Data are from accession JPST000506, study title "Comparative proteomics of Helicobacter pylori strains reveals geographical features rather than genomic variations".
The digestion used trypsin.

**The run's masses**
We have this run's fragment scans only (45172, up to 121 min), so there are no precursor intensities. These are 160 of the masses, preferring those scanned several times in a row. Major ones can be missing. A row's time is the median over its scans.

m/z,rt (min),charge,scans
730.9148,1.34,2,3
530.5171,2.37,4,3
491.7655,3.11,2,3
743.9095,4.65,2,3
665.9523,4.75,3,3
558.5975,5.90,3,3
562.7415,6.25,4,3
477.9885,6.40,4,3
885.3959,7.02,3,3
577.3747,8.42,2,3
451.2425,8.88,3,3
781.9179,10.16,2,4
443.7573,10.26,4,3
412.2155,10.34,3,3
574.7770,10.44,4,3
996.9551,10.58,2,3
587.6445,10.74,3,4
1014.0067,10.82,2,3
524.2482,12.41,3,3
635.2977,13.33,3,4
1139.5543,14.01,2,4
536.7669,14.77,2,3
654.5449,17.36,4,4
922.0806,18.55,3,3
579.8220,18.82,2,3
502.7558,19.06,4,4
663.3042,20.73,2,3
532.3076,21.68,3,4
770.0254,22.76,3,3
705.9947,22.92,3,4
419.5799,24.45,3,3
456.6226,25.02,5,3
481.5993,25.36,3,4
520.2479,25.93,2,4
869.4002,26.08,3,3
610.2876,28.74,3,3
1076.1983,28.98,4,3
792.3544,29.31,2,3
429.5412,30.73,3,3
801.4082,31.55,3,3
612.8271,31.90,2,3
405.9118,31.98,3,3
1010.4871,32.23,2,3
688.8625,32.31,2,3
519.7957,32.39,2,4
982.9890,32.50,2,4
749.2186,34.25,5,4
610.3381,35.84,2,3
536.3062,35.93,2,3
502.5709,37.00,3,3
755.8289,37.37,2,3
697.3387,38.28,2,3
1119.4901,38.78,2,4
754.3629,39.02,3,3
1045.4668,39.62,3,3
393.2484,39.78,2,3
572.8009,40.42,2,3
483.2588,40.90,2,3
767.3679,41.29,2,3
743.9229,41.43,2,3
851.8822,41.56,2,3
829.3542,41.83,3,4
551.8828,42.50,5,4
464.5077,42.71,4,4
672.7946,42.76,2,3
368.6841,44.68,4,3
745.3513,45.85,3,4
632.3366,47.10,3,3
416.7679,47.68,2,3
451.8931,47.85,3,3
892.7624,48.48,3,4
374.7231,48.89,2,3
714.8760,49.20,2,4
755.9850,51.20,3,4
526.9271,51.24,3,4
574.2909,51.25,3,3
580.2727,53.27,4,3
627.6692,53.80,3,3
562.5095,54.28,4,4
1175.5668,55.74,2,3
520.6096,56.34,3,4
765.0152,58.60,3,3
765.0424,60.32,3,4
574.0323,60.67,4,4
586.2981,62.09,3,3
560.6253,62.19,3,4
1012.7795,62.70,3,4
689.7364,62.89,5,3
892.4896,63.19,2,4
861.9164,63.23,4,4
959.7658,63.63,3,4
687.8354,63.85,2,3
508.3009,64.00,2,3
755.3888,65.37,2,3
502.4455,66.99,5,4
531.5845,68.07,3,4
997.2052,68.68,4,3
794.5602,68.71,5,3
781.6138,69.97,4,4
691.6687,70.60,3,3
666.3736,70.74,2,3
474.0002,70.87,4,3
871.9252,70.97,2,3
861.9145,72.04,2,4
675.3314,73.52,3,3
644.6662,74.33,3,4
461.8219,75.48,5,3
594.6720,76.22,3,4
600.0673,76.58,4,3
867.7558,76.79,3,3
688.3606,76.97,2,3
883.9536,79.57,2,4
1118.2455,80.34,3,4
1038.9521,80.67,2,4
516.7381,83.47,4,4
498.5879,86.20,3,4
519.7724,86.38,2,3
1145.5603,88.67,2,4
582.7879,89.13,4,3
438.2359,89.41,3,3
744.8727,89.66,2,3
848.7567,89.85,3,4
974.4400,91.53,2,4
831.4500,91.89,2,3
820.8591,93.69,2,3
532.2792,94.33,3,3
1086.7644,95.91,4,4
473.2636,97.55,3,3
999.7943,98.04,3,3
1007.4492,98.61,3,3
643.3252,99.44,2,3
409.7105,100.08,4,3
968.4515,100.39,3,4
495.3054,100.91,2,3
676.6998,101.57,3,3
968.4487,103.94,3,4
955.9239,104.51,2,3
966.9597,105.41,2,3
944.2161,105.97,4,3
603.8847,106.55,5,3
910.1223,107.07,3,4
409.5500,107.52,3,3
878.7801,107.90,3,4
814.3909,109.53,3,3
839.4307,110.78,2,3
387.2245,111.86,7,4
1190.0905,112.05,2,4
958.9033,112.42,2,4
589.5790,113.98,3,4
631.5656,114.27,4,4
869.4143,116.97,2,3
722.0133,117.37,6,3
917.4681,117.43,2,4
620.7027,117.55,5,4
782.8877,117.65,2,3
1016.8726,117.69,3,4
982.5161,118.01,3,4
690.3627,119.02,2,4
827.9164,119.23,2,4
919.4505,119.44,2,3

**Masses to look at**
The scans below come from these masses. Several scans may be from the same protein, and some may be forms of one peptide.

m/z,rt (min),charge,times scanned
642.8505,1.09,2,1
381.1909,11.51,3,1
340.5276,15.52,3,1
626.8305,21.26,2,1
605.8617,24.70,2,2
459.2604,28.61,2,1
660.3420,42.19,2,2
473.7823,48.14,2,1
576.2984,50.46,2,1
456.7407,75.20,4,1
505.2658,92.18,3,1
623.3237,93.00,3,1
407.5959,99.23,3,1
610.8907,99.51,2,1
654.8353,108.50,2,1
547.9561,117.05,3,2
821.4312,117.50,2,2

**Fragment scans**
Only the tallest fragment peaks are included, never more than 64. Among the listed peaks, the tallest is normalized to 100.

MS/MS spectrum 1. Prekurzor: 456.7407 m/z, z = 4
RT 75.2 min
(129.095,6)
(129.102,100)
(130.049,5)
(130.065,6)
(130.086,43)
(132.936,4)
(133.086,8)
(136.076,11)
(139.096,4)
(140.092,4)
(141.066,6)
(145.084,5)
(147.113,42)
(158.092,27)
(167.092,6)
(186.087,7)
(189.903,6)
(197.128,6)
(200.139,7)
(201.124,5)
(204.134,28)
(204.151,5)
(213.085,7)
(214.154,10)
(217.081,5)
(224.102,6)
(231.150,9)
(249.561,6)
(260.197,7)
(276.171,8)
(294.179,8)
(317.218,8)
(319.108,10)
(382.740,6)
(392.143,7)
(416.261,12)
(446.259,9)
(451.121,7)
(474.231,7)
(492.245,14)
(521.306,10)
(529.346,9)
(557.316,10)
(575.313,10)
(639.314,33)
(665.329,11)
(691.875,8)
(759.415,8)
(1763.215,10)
Ranking:
#1 KFSEFLNAQTHFNLK, almost certain, 98%
Annotated peaks: 147.113 [y1]; 260.197 [y2]; 521.306 [y4]; 759.415 [y6]; 276.171 [b2]; 492.245 [b4]; 639.314 [b5]; 129.102 [y1-H2O]; 130.086 [y1-NH3]; 474.231 [b4-H2O]

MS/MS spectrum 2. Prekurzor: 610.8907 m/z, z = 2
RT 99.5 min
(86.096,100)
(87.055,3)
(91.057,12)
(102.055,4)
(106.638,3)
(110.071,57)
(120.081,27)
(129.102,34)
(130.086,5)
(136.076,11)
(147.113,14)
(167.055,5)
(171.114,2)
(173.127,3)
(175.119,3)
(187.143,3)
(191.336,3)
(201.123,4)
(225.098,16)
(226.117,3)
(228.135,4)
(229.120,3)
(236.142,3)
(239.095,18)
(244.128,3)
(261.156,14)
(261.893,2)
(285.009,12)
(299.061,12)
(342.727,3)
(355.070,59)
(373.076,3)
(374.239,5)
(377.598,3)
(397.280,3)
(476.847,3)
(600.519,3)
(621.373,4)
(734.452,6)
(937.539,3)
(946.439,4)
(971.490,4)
Ranking:
#1 HSLGIILILNK, almost certain, 99%
Annotated peaks: 147.113 [y1]; 261.156 [y2]; 374.239 [y3]; 225.098 [b2]; 621.373 [b6]; 734.452 [b7]; 129.102 [y1-H2O]; 130.086 [y1-NH3]; 244.128 [y2-NH3]; 171.114 [LG internal]; 173.127 [SL-CO internal]; 201.123 [SL internal]; 228.135 [LN internal]; 397.280 [LGII internal]; 86.096 [Imm-L/I]; 87.055 [Imm-N]; 110.071 [Imm-H]

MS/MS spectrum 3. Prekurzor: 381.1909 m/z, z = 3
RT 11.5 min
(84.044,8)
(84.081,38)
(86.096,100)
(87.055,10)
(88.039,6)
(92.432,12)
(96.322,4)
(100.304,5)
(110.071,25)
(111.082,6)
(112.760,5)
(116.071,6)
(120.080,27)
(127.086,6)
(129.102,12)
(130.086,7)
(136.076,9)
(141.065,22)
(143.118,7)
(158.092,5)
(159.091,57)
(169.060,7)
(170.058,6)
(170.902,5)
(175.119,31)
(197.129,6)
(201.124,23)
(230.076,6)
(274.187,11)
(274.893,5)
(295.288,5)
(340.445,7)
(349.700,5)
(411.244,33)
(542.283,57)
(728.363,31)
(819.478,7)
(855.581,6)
Ranking:
#1 ANDLWMHVR, almost certain, 99%
Annotated peaks: 175.119 [y1]; 274.187 [y2]; 411.244 [y3]; 542.283 [y4]; 728.363 [y5]; 169.060 [b2-NH3]; 158.092 [a2]; 230.076 [ND internal]; 86.096 [Imm-L/I]; 87.055 [Imm-N]; 88.039 [Imm-D]; 110.071 [Imm-H]; 159.091 [Imm-W]

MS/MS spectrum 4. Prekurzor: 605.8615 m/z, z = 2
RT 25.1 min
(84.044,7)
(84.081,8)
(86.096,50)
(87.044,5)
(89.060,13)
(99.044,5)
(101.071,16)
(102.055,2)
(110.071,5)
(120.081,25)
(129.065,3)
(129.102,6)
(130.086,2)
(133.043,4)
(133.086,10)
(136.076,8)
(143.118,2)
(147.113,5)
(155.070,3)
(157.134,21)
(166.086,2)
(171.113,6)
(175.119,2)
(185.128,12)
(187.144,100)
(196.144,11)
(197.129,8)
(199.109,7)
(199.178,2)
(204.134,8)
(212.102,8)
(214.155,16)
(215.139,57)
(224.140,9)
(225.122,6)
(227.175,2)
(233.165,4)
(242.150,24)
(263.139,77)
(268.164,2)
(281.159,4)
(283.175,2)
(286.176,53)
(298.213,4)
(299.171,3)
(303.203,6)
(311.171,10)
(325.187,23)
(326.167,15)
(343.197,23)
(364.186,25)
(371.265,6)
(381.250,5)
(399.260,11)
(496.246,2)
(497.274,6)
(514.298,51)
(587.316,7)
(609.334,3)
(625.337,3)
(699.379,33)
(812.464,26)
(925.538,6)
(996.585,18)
Ranking:
#1 TIAILGQPNVGK, almost certain, 99%
Annotated peaks: 147.113 [y1]; 204.134 [y2]; 303.203 [y3]; 514.298 [y5]; 699.379 [y7]; 812.464 [y8]; 925.538 [y9]; 996.585 [y10]; 215.139 [b2]; 286.176 [b3]; 399.260 [b4]; 129.102 [y1-H2O]; 130.086 [y1-NH3]; 497.274 [y5-NH3]; 197.129 [b2-H2O]; 268.164 [b3-H2O]; 381.250 [b4-H2O]; 187.144 [a2]; 371.265 [a4]; 143.118 [LG-CO internal]; 157.134 [IA-CO internal]; 171.113 [LG internal]; 185.128 [IA internal]; 212.102 [PN internal]; 227.175 [IL internal]; 298.213 [IAI internal]; 299.171 [LGQ internal]; 311.171 [PNV internal]; 84.044 [Imm-Q-NH3]; 84.081 [Imm-K-NH3]; 86.096 [Imm-L/I]; 101.071 [Imm-Q]

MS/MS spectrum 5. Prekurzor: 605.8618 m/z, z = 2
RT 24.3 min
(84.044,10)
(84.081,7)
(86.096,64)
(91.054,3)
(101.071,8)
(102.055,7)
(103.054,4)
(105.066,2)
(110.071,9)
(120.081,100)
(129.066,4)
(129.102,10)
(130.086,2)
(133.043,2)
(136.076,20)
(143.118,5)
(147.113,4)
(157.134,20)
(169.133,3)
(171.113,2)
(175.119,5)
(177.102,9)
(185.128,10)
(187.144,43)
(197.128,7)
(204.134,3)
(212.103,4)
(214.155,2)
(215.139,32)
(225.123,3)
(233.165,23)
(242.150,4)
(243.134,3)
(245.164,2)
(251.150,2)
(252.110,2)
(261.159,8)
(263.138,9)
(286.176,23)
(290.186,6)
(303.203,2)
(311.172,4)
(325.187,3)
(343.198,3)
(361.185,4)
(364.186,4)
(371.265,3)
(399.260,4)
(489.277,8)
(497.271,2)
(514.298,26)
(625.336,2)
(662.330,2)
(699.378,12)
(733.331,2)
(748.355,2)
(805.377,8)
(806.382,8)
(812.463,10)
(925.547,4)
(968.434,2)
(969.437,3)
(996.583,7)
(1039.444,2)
The same precursor as scan 4. Recurring here: scan 4's y1, y2, y3, y5, y7, y8, y9 and y10.
Ranking:
#1 TIAILGQPNVGK, almost certain, 99%
Annotated peaks: 147.113 [y1]; 204.134 [y2]; 303.203 [y3]; 514.298 [y5]; 699.378 [y7]; 812.463 [y8]; 925.547 [y9]; 996.583 [y10]; 215.139 [b2]; 286.176 [b3]; 399.260 [b4]; 129.102 [y1-H2O]; 130.086 [y1-NH3]; 497.271 [y5-NH3]; 625.336 [y6-NH3]; 197.128 [b2-H2O]; 187.144 [a2]; 371.265 [a4]; 143.118 [LG-CO internal]; 157.134 [IA-CO internal]; 171.113 [LG internal]; 185.128 [IA internal]; 212.103 [PN internal]; 311.172 [PNV internal]; 84.044 [Imm-Q-NH3]; 84.081 [Imm-K-NH3]; 86.096 [Imm-L/I]; 101.071 [Imm-Q]

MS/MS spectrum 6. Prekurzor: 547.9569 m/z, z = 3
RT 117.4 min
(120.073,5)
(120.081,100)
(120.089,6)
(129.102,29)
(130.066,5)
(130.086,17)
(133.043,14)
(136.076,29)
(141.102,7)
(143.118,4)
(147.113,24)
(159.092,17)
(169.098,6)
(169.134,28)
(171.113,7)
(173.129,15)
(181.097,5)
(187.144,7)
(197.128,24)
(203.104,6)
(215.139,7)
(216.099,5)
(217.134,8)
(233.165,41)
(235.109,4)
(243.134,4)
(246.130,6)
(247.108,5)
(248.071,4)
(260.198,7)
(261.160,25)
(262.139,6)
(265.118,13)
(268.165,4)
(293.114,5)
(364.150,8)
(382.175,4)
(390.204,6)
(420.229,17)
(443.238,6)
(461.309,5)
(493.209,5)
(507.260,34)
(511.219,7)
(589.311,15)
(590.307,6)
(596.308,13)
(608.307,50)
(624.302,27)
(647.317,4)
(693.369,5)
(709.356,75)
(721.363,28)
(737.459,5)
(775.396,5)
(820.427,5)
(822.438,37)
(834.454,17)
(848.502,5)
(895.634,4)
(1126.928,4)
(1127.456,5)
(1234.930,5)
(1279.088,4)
Ranking:
#1 FLEYAPVITTSC[Carbamidomethyl]LK, almost certain, 99%
Annotated peaks: 147.113 [y1]; 260.198 [y2]; 420.229 [y3]; 507.260 [y4]; 608.307 [y5]; 709.356 [y6]; 822.438 [y7]; 261.160 [b2]; 390.204 [b3]; 624.302 [b5]; 721.363 [b6]; 820.427 [b7]; 129.102 [y1-H2O]; 130.086 [y1-NH3]; 233.165 [a2]; 596.308 [a5]; 141.102 [AP-CO internal]; 169.098 [AP internal]; 169.134 [PV-CO internal]; 187.144 [IT-CO internal]; 197.128 [PV internal]; 203.104 [TT internal]; 215.139 [IT internal]; 235.109 [YA internal]; 243.134 [LE internal]; 248.071 [SC[Carbamidomethyl] internal]; 265.118 [EY-CO internal]; 268.165 [APV internal]; 293.114 [EY internal]; 364.150 [EYA internal]; 120.081 [Imm-F]; 133.043 [Imm-C(cam)]; 136.076 [Imm-Y]

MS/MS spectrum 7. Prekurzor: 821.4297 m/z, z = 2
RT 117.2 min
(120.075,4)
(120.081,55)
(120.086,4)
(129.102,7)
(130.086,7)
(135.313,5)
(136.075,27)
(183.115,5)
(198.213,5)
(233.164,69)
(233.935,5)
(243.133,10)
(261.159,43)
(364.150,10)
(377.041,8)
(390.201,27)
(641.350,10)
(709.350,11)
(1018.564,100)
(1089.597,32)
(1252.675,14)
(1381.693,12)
Same neutral mass as scan 6, at another charge and at about the same time. The peaks in common include that scan's b2, b3 and y6.
Ranking:
#1 FLEYAPVITTSC[Carbamidomethyl]LK, highly likely, 90%
Annotated peaks: 709.350 [y6]; 1018.564 [y9]; 1089.597 [y10]; 1252.675 [y11]; 1381.693 [y12]; 261.159 [b2]; 390.201 [b3]; 129.102 [y1-H2O]; 130.086 [y1-NH3]; 233.164 [a2]; 243.133 [LE internal]; 364.150 [EYA internal]; 120.081 [Imm-F]; 136.075 [Imm-Y]

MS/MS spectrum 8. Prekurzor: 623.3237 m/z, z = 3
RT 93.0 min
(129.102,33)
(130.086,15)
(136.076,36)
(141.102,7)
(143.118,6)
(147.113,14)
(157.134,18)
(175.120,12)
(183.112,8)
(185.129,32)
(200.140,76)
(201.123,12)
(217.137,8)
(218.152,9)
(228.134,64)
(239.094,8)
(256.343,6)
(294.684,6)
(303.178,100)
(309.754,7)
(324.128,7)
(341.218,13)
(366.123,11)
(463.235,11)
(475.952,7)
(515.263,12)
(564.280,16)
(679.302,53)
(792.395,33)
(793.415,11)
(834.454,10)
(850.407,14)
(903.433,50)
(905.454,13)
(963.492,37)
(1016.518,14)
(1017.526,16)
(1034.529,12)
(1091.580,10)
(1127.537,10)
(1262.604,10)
Ranking:
#1 IALNGHEVELLDTGGMAK, almost certain, 99%
Annotated peaks: 147.113 [y1]; 218.152 [y2]; 463.235 [y5]; 564.280 [y6]; 679.302 [y7]; 792.395 [y8]; 1034.529 [y10]; 185.129 [b2]; 834.454 [b8]; 963.492 [b9]; 129.102 [y1-H2O]; 130.086 [y1-NH3]; 200.140 [y2-H2O]; 201.123 [y2-NH3]; 1016.518 [y10-H2O]; 157.134 [a2]; 1017.526 [y10-H2O isotope]

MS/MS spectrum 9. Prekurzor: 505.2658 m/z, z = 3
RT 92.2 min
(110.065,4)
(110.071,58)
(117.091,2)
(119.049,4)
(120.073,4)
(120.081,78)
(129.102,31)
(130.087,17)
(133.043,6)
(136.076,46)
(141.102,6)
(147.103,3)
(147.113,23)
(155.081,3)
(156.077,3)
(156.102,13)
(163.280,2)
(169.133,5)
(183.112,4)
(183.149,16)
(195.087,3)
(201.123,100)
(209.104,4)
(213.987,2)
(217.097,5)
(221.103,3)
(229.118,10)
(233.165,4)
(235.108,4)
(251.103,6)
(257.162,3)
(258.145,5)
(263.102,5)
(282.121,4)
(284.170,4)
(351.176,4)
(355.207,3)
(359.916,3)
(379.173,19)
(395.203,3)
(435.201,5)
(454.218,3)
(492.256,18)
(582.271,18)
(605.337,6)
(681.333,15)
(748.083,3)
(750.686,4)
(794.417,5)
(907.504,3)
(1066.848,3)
Ranking:
#1 DIPGSHLIVFC[Carbamidomethyl]QK, almost certain, 99%
Annotated peaks: 147.113 [y1]; 435.201 [y3]; 582.271 [y4]; 681.333 [y5]; 794.417 [y6]; 907.504 [y7]; 229.118 [b2]; 129.102 [y1-H2O]; 130.087 [y1-NH3]; 257.162 [y2-H2O]; 258.145 [y2-NH3]; 201.123 [a2]; 155.081 [PG internal]; 282.121 [GSH internal]; 379.173 [PGSH internal]; 395.203 [GSHL internal]; 492.256 [PGSHL internal]; 605.337 [PGSHLI internal]; 110.071 [Imm-H]; 120.081 [Imm-F]; 133.043 [Imm-C(cam)]

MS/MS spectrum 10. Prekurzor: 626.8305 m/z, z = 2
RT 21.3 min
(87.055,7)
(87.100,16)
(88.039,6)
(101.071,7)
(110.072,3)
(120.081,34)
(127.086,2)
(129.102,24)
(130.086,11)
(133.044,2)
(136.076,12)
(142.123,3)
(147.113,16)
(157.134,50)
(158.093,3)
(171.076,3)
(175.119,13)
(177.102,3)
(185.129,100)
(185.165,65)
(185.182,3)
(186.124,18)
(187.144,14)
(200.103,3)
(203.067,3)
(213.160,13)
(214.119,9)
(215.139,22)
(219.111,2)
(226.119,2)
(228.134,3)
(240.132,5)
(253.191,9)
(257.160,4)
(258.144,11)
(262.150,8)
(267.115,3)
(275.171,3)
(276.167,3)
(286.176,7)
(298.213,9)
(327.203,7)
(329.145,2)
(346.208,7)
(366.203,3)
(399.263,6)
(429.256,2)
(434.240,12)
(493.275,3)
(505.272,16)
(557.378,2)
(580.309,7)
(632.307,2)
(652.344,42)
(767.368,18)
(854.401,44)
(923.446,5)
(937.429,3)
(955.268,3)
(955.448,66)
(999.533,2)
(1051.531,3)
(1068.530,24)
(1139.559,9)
Ranking:
#1 IAITSDFAGTTR, almost certain, 99%
Annotated peaks: 175.119 [y1]; 276.167 [y2]; 434.240 [y4]; 505.272 [y5]; 652.344 [y6]; 767.368 [y7]; 854.401 [y8]; 955.448 [y9]; 1068.530 [y10]; 1139.559 [y11]; 185.129 [b2]; 298.213 [b3]; 399.263 [b4]; 158.093 [y1-NH3]; 937.429 [y9-H2O]; 157.134 [a2]; 187.144 [IT-CO internal]; 203.067 [SD internal]; 215.139 [IT internal]; 219.111 [FA internal]; 286.176 [AIT internal]; 88.039 [Imm-D]; 120.081 [Imm-F]

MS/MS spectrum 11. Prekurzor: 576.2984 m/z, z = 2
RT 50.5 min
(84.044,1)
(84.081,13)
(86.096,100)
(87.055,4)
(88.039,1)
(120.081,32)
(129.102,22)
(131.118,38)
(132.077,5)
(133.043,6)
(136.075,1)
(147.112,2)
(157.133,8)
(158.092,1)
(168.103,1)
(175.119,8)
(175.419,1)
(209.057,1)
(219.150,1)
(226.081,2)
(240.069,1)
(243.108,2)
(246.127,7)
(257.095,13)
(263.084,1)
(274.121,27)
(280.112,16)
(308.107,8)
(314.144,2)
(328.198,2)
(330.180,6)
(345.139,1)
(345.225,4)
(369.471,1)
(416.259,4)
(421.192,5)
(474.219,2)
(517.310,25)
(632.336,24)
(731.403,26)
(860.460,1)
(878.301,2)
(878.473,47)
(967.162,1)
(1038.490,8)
Ranking:
#1 IC[Carbamidomethyl]FVDTAGIR, almost certain, 99%
Annotated peaks: 175.119 [y1]; 345.225 [y3]; 416.259 [y4]; 517.310 [y5]; 632.336 [y6]; 731.403 [y7]; 878.473 [y8]; 274.121 [b2]; 421.192 [b3]; 158.092 [y1-NH3]; 328.198 [y3-NH3]; 860.460 [y8-H2O]; 246.127 [a2]; 280.112 [C[Carbamidomethyl]F-CO internal]; 308.107 [C[Carbamidomethyl]F internal]; 345.139 [DTAG internal]; 86.096 [Imm-L/I]; 88.039 [Imm-D]; 120.081 [Imm-F]; 133.043 [Imm-C(cam)]

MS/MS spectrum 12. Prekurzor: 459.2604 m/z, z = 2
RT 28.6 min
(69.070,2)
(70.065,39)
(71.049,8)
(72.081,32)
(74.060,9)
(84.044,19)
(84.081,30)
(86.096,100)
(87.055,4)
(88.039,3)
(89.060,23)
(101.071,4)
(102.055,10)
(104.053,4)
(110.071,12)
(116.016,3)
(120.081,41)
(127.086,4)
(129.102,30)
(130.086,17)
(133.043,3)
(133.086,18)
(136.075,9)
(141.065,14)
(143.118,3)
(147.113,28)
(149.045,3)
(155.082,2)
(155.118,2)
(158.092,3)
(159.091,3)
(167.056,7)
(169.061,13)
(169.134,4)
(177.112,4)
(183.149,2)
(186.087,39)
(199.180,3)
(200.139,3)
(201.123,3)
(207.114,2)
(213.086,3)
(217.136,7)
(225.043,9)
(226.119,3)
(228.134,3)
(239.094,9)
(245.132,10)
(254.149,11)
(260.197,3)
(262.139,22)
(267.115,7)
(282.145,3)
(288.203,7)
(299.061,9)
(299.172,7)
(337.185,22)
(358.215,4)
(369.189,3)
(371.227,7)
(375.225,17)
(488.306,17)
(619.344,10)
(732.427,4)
Ranking:
#1 ANLMILDK, almost certain, 99%
Annotated peaks: 147.113 [y1]; 262.139 [y2]; 375.225 [y3]; 488.306 [y4]; 619.344 [y5]; 732.427 [y6]; 186.087 [b2]; 299.172 [b3]; 129.102 [y1-H2O]; 130.086 [y1-NH3]; 169.061 [b2-NH3]; 282.145 [b3-NH3]; 158.092 [a2]; 358.215 [LMI internal]; 84.081 [Imm-K-NH3]; 86.096 [Imm-L/I]; 87.055 [Imm-N]; 88.039 [Imm-D]; 104.053 [Imm-M]

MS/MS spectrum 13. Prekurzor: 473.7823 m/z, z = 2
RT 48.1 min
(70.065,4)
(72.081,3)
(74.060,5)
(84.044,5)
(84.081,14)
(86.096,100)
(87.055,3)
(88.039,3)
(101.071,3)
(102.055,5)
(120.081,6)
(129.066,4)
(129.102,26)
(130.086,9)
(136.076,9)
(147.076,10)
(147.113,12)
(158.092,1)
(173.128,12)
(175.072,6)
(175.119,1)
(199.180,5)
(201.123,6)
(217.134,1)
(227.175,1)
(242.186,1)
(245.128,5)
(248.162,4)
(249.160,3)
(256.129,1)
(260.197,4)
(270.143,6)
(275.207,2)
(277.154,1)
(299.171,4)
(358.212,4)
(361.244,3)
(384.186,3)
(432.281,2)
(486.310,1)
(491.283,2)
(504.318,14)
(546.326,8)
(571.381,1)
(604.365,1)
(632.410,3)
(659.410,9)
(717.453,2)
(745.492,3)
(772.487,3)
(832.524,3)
Ranking:
#1 SSLLNALTK, almost certain, 99%
Annotated peaks: 147.113 [y1]; 248.162 [y2]; 361.244 [y3]; 432.281 [y4]; 546.326 [y5]; 659.410 [y6]; 772.487 [y7]; 175.072 [b2]; 129.102 [y1-H2O]; 130.086 [y1-NH3]; 270.143 [b3-H2O]; 147.076 [a2]; 199.180 [LL-CO internal]; 227.175 [LL internal]; 299.171 [LNA internal]; 74.060 [Imm-T]; 84.081 [Imm-K-NH3]; 86.096 [Imm-L/I]; 87.055 [Imm-N]
Looks chimeric with: LSLKPFLK, 2+, precursor 473.31. Ions: 201.123 [b2]; 260.197 [y2]; 504.318 [y4]; 632.410 [y5]; 745.492 [y6]; 832.524 [y7]

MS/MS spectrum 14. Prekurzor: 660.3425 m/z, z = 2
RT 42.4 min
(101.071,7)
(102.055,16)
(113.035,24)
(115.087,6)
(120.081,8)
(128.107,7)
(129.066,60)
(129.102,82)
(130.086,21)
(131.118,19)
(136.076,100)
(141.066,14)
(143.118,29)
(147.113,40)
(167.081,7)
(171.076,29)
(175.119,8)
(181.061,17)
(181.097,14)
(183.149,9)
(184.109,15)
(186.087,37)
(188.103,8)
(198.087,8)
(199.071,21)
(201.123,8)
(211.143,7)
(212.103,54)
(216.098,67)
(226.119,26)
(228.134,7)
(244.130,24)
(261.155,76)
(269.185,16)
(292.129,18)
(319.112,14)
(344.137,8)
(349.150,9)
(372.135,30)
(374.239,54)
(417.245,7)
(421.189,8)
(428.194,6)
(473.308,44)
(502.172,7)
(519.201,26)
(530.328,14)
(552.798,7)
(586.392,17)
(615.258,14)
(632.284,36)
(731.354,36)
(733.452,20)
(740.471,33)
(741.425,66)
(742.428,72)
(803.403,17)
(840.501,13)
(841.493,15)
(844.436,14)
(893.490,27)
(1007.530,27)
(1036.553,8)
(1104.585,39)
Ranking:
#1 TNPNC[Carbamidomethyl]FLVINK, almost certain, 99%
Annotated peaks: 147.113 [y1]; 261.155 [y2]; 374.239 [y3]; 473.308 [y4]; 586.392 [y5]; 893.490 [y7]; 1007.530 [y8]; 1104.585 [y9]; 552.798 [y9 2+]; 216.098 [b2]; 129.102 [y1-H2O]; 130.086 [y1-NH3]; 244.130 [y2-NH3]; 198.087 [b2-H2O]; 199.071 [b2-NH3]; 188.103 [a2]; 372.135 [PNC[Carbamidomethyl] internal]; 421.189 [C[Carbamidomethyl]FL internal]; 519.201 [PNC[Carbamidomethyl]F internal]; 632.284 [PNC[Carbamidomethyl]FL internal]; 731.354 [PNC[Carbamidomethyl]FLV internal]; 120.081 [Imm-F]

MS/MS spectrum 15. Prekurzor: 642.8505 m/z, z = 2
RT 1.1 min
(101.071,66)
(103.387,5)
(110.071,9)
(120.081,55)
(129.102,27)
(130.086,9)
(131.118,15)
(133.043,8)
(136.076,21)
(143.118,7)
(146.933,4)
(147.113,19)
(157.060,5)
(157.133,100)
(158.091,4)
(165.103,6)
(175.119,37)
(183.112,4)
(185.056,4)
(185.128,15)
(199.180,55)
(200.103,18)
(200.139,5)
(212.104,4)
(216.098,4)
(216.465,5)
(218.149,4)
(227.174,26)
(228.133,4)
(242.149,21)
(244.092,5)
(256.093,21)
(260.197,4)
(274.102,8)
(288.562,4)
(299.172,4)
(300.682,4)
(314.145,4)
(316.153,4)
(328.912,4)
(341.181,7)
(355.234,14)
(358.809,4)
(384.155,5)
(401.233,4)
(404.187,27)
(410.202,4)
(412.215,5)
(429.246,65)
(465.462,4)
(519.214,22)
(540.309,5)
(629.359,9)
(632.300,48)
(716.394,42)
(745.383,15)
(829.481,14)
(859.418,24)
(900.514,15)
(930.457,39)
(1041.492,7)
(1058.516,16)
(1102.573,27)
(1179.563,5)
Ranking:
#1 ILQANIIDNDR, almost certain, 99%
Annotated peaks: 175.119 [y1]; 404.187 [y3]; 519.214 [y4]; 632.300 [y5]; 745.383 [y6]; 859.418 [y7]; 930.457 [y8]; 1058.516 [y9]; 227.174 [b2]; 355.234 [b3]; 540.309 [b5]; 158.091 [y1-NH3]; 1041.492 [y9-NH3]; 199.180 [a2]; 299.172 [ANI internal]; 314.145 [QAN internal]; 101.071 [Imm-Q]

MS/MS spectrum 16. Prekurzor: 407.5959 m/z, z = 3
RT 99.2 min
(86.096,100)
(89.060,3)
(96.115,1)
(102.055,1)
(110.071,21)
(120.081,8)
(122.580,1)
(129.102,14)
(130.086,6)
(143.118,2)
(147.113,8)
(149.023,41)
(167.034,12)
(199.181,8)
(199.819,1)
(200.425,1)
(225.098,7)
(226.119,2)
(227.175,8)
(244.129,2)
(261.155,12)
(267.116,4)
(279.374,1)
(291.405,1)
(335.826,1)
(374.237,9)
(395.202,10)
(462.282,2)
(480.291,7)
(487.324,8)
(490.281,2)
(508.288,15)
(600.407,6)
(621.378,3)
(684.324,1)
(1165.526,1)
Same neutral mass as scan 2, at another charge and at about the same time. Recurring here: scan 2's b2, b6, y1, y2 and y3.
Ranking:
#1 HSLGIILILNK, almost certain, 99%
Annotated peaks: 147.113 [y1]; 261.155 [y2]; 374.237 [y3]; 487.324 [y4]; 600.407 [y5]; 225.098 [b2]; 395.202 [b4]; 508.288 [b5]; 621.378 [b6]; 129.102 [y1-H2O]; 130.086 [y1-NH3]; 244.129 [y2-NH3]; 490.281 [b5-H2O]; 480.291 [a5]; 199.181 [II-CO internal]; 227.175 [II internal]; 86.096 [Imm-L/I]; 110.071 [Imm-H]

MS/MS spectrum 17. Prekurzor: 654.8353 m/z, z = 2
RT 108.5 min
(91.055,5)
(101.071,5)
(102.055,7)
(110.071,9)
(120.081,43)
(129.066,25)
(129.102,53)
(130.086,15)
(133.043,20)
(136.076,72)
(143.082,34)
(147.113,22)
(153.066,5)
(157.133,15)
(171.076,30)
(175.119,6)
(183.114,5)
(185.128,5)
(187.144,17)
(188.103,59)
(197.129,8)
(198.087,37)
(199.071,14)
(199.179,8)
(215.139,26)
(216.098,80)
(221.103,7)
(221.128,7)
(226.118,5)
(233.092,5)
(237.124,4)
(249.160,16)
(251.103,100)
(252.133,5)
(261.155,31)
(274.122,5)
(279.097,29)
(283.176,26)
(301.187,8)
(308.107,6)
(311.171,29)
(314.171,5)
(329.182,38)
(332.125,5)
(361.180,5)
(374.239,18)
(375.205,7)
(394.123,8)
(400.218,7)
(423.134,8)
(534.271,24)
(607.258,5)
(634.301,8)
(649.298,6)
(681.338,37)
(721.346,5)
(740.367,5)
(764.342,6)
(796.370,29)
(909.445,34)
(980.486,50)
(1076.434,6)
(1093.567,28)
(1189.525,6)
Ranking:
#1 NTLALDFC[Carbamidomethyl]LNK, almost certain, 99%
Annotated peaks: 147.113 [y1]; 261.155 [y2]; 374.239 [y3]; 534.271 [y4]; 681.338 [y5]; 796.370 [y6]; 909.445 [y7]; 980.486 [y8]; 1093.567 [y9]; 216.098 [b2]; 329.182 [b3]; 400.218 [b4]; 129.102 [y1-H2O]; 130.086 [y1-NH3]; 198.087 [b2-H2O]; 199.071 [b2-NH3]; 311.171 [b3-H2O]; 188.103 [a2]; 301.187 [a3]; 157.133 [LA-CO internal]; 185.128 [LA internal]; 187.144 [TL-CO internal]; 197.129 [TL-H2O internal]; 215.139 [TL internal]; 274.122 [C[Carbamidomethyl]L internal]; 308.107 [FC[Carbamidomethyl] internal]; 423.134 [DFC[Carbamidomethyl] internal]; 120.081 [Imm-F]; 133.043 [Imm-C(cam)]

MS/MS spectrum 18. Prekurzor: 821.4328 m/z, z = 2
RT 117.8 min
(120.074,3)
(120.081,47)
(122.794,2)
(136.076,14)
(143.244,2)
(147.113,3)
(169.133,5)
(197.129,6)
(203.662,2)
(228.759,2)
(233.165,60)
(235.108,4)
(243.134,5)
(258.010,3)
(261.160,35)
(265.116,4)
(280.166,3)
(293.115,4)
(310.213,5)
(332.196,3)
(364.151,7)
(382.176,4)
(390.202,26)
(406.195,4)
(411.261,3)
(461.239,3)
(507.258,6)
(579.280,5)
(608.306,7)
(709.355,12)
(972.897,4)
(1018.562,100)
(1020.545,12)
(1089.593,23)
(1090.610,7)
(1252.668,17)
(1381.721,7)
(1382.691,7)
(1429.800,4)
The same neutral mass as scan 6, in a different charge state and at about the same time. The peaks in common include that scan's b2, b3, y1, y4, y5 and y6.
Ranking:
#1 FLEYAPVITTSC[Carbamidomethyl]LK, almost certain, 99%
Annotated peaks: 147.113 [y1]; 507.258 [y4]; 608.306 [y5]; 709.355 [y6]; 1018.562 [y9]; 1089.593 [y10]; 1252.668 [y11]; 1381.721 [y12]; 261.160 [b2]; 390.202 [b3]; 233.165 [a2]; 169.133 [PV-CO internal]; 197.129 [PV internal]; 235.108 [YA internal]; 243.134 [LE internal]; 265.116 [EY-CO internal]; 293.115 [EY internal]; 310.213 [PVI internal]; 364.151 [EYA internal]; 406.195 [LEY internal]; 411.261 [PVIT internal]; 120.081 [Imm-F]; 136.076 [Imm-Y]

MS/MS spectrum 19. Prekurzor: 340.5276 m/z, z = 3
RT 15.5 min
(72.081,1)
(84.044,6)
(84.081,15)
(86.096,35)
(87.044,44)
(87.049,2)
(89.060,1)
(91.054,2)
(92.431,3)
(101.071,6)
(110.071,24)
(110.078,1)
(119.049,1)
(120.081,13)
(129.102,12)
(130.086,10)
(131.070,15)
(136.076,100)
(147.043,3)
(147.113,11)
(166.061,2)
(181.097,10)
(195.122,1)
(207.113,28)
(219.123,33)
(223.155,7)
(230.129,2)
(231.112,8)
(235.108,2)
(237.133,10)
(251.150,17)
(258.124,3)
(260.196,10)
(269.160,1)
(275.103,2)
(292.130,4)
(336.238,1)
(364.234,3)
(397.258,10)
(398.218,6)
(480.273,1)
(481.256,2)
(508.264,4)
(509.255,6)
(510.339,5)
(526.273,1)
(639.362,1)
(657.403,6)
Ranking:
#1 AYQFIHLK, highly likely, 95%
Annotated peaks: 147.113 [y1]; 260.196 [y2]; 397.258 [y3]; 510.339 [y4]; 657.403 [y5]; 235.108 [b2]; 129.102 [y1-H2O]; 130.086 [y1-NH3]; 207.113 [a2]; 223.155 [IH-CO internal]; 251.150 [IH internal]; 292.130 [YQ internal]; 364.234 [IHL internal]; 398.218 [FIH internal]; 526.273 [QFIH internal]; 84.044 [Imm-Q-NH3]; 84.081 [Imm-K-NH3]; 86.096 [Imm-L/I]; 101.071 [Imm-Q]; 110.071 [Imm-H]; 120.081 [Imm-F]; 136.076 [Imm-Y]

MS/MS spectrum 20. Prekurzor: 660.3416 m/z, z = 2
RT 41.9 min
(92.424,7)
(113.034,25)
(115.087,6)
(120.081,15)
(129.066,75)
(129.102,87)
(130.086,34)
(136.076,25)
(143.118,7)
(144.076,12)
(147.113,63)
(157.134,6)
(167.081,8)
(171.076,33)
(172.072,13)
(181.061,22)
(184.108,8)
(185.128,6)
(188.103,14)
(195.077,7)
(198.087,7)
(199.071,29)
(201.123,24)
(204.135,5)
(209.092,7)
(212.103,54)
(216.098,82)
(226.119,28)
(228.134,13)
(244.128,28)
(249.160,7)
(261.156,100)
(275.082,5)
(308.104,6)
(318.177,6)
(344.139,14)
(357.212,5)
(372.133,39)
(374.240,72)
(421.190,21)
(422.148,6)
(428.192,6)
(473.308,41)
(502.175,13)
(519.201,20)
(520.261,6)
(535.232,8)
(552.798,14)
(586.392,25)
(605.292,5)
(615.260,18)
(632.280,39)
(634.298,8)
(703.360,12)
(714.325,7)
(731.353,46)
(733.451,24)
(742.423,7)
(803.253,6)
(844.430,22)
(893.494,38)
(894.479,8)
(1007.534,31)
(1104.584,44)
The same precursor as scan 14. Shared peaks include that scan's y2, y3, y4, y5, y7, y8, y9 and y9 2+.
Ranking:
#1 TNPNC[Carbamidomethyl]FLVINK, almost certain, 99%
Annotated peaks: 147.113 [y1]; 261.156 [y2]; 374.240 [y3]; 473.308 [y4]; 586.392 [y5]; 893.494 [y7]; 1007.534 [y8]; 1104.584 [y9]; 552.798 [y9 2+]; 216.098 [b2]; 129.102 [y1-H2O]; 130.086 [y1-NH3]; 244.128 [y2-NH3]; 357.212 [y3-NH3]; 198.087 [b2-H2O]; 199.071 [b2-NH3]; 188.103 [a2]; 184.108 [NP-CO internal]; 212.103 [NP internal]; 228.134 [IN internal]; 275.082 [NC[Carbamidomethyl] internal]; 308.104 [C[Carbamidomethyl]F internal]; 372.133 [PNC[Carbamidomethyl] internal]; 421.190 [C[Carbamidomethyl]FL internal]; 422.148 [NC[Carbamidomethyl]F internal]; 519.201 [PNC[Carbamidomethyl]F internal]; 520.261 [C[Carbamidomethyl]FLV internal]; 535.232 [NC[Carbamidomethyl]FL internal]; 731.353 [PNC[Carbamidomethyl]FLV internal]; 120.081 [Imm-F]

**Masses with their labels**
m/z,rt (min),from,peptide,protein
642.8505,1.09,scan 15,ILQANIIDNDR,Fibronectin-binding domain-containing protein (A0ABD7CF26)
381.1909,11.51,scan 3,ANDLWMHVR,Fibronectin-binding domain-containing protein (A0ABD7CF26)
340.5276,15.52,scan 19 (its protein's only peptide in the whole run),AYQFIHLK,rppH (rests on one peptide)
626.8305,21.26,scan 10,IAITSDFAGTTR,der
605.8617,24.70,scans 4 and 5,TIAILGQPNVGK,der
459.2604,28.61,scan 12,ANLMILDK,Fibronectin-binding domain-containing protein (A0ABD7CF26)
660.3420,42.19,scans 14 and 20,TNPNC[Carbamidomethyl]FLVINK,der
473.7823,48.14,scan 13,SSLLNALTK,der
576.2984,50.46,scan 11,IC[Carbamidomethyl]FVDTAGIR,der
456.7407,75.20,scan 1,KFSEFLNAQTHFNLK,Fibronectin-binding domain-containing protein (A0ABD7CF26)
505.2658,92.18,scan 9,DIPGSHLIVFC[Carbamidomethyl]QK,Fibronectin-binding domain-containing protein (A0ABD7CF26)
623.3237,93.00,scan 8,IALNGHEVELLDTGGMAK,der
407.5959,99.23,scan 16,HSLGIILILNK,der
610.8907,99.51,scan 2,HSLGIILILNK,der
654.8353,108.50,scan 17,NTLALDFC[Carbamidomethyl]LNK,Fibronectin-binding domain-containing protein (A0ABD7CF26)
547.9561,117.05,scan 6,FLEYAPVITTSC[Carbamidomethyl]LK,der
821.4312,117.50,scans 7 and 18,FLEYAPVITTSC[Carbamidomethyl]LK,der

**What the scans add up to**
- Scans 1, 3, 9, 12, 15 and 17: 6 peptides of Fibronectin-binding domain-containing protein (HGK51_07470, A0ABD7CF26). These scans cover residues 8-22, 63-73, 80-90, 118-125 and 357-378 of its 435 residues.
- Scans 2, 4, 5, 6, 7, 8, 10, 11, 13, 14, 16, 18 and 20: 8 peptides of GTPase Der (der, Q9ZL09). These scans cover residues 10-21, 33-44, 51-68, 114-124, 214-222, 250-259, 309-319 and 340-353 of its 462 residues.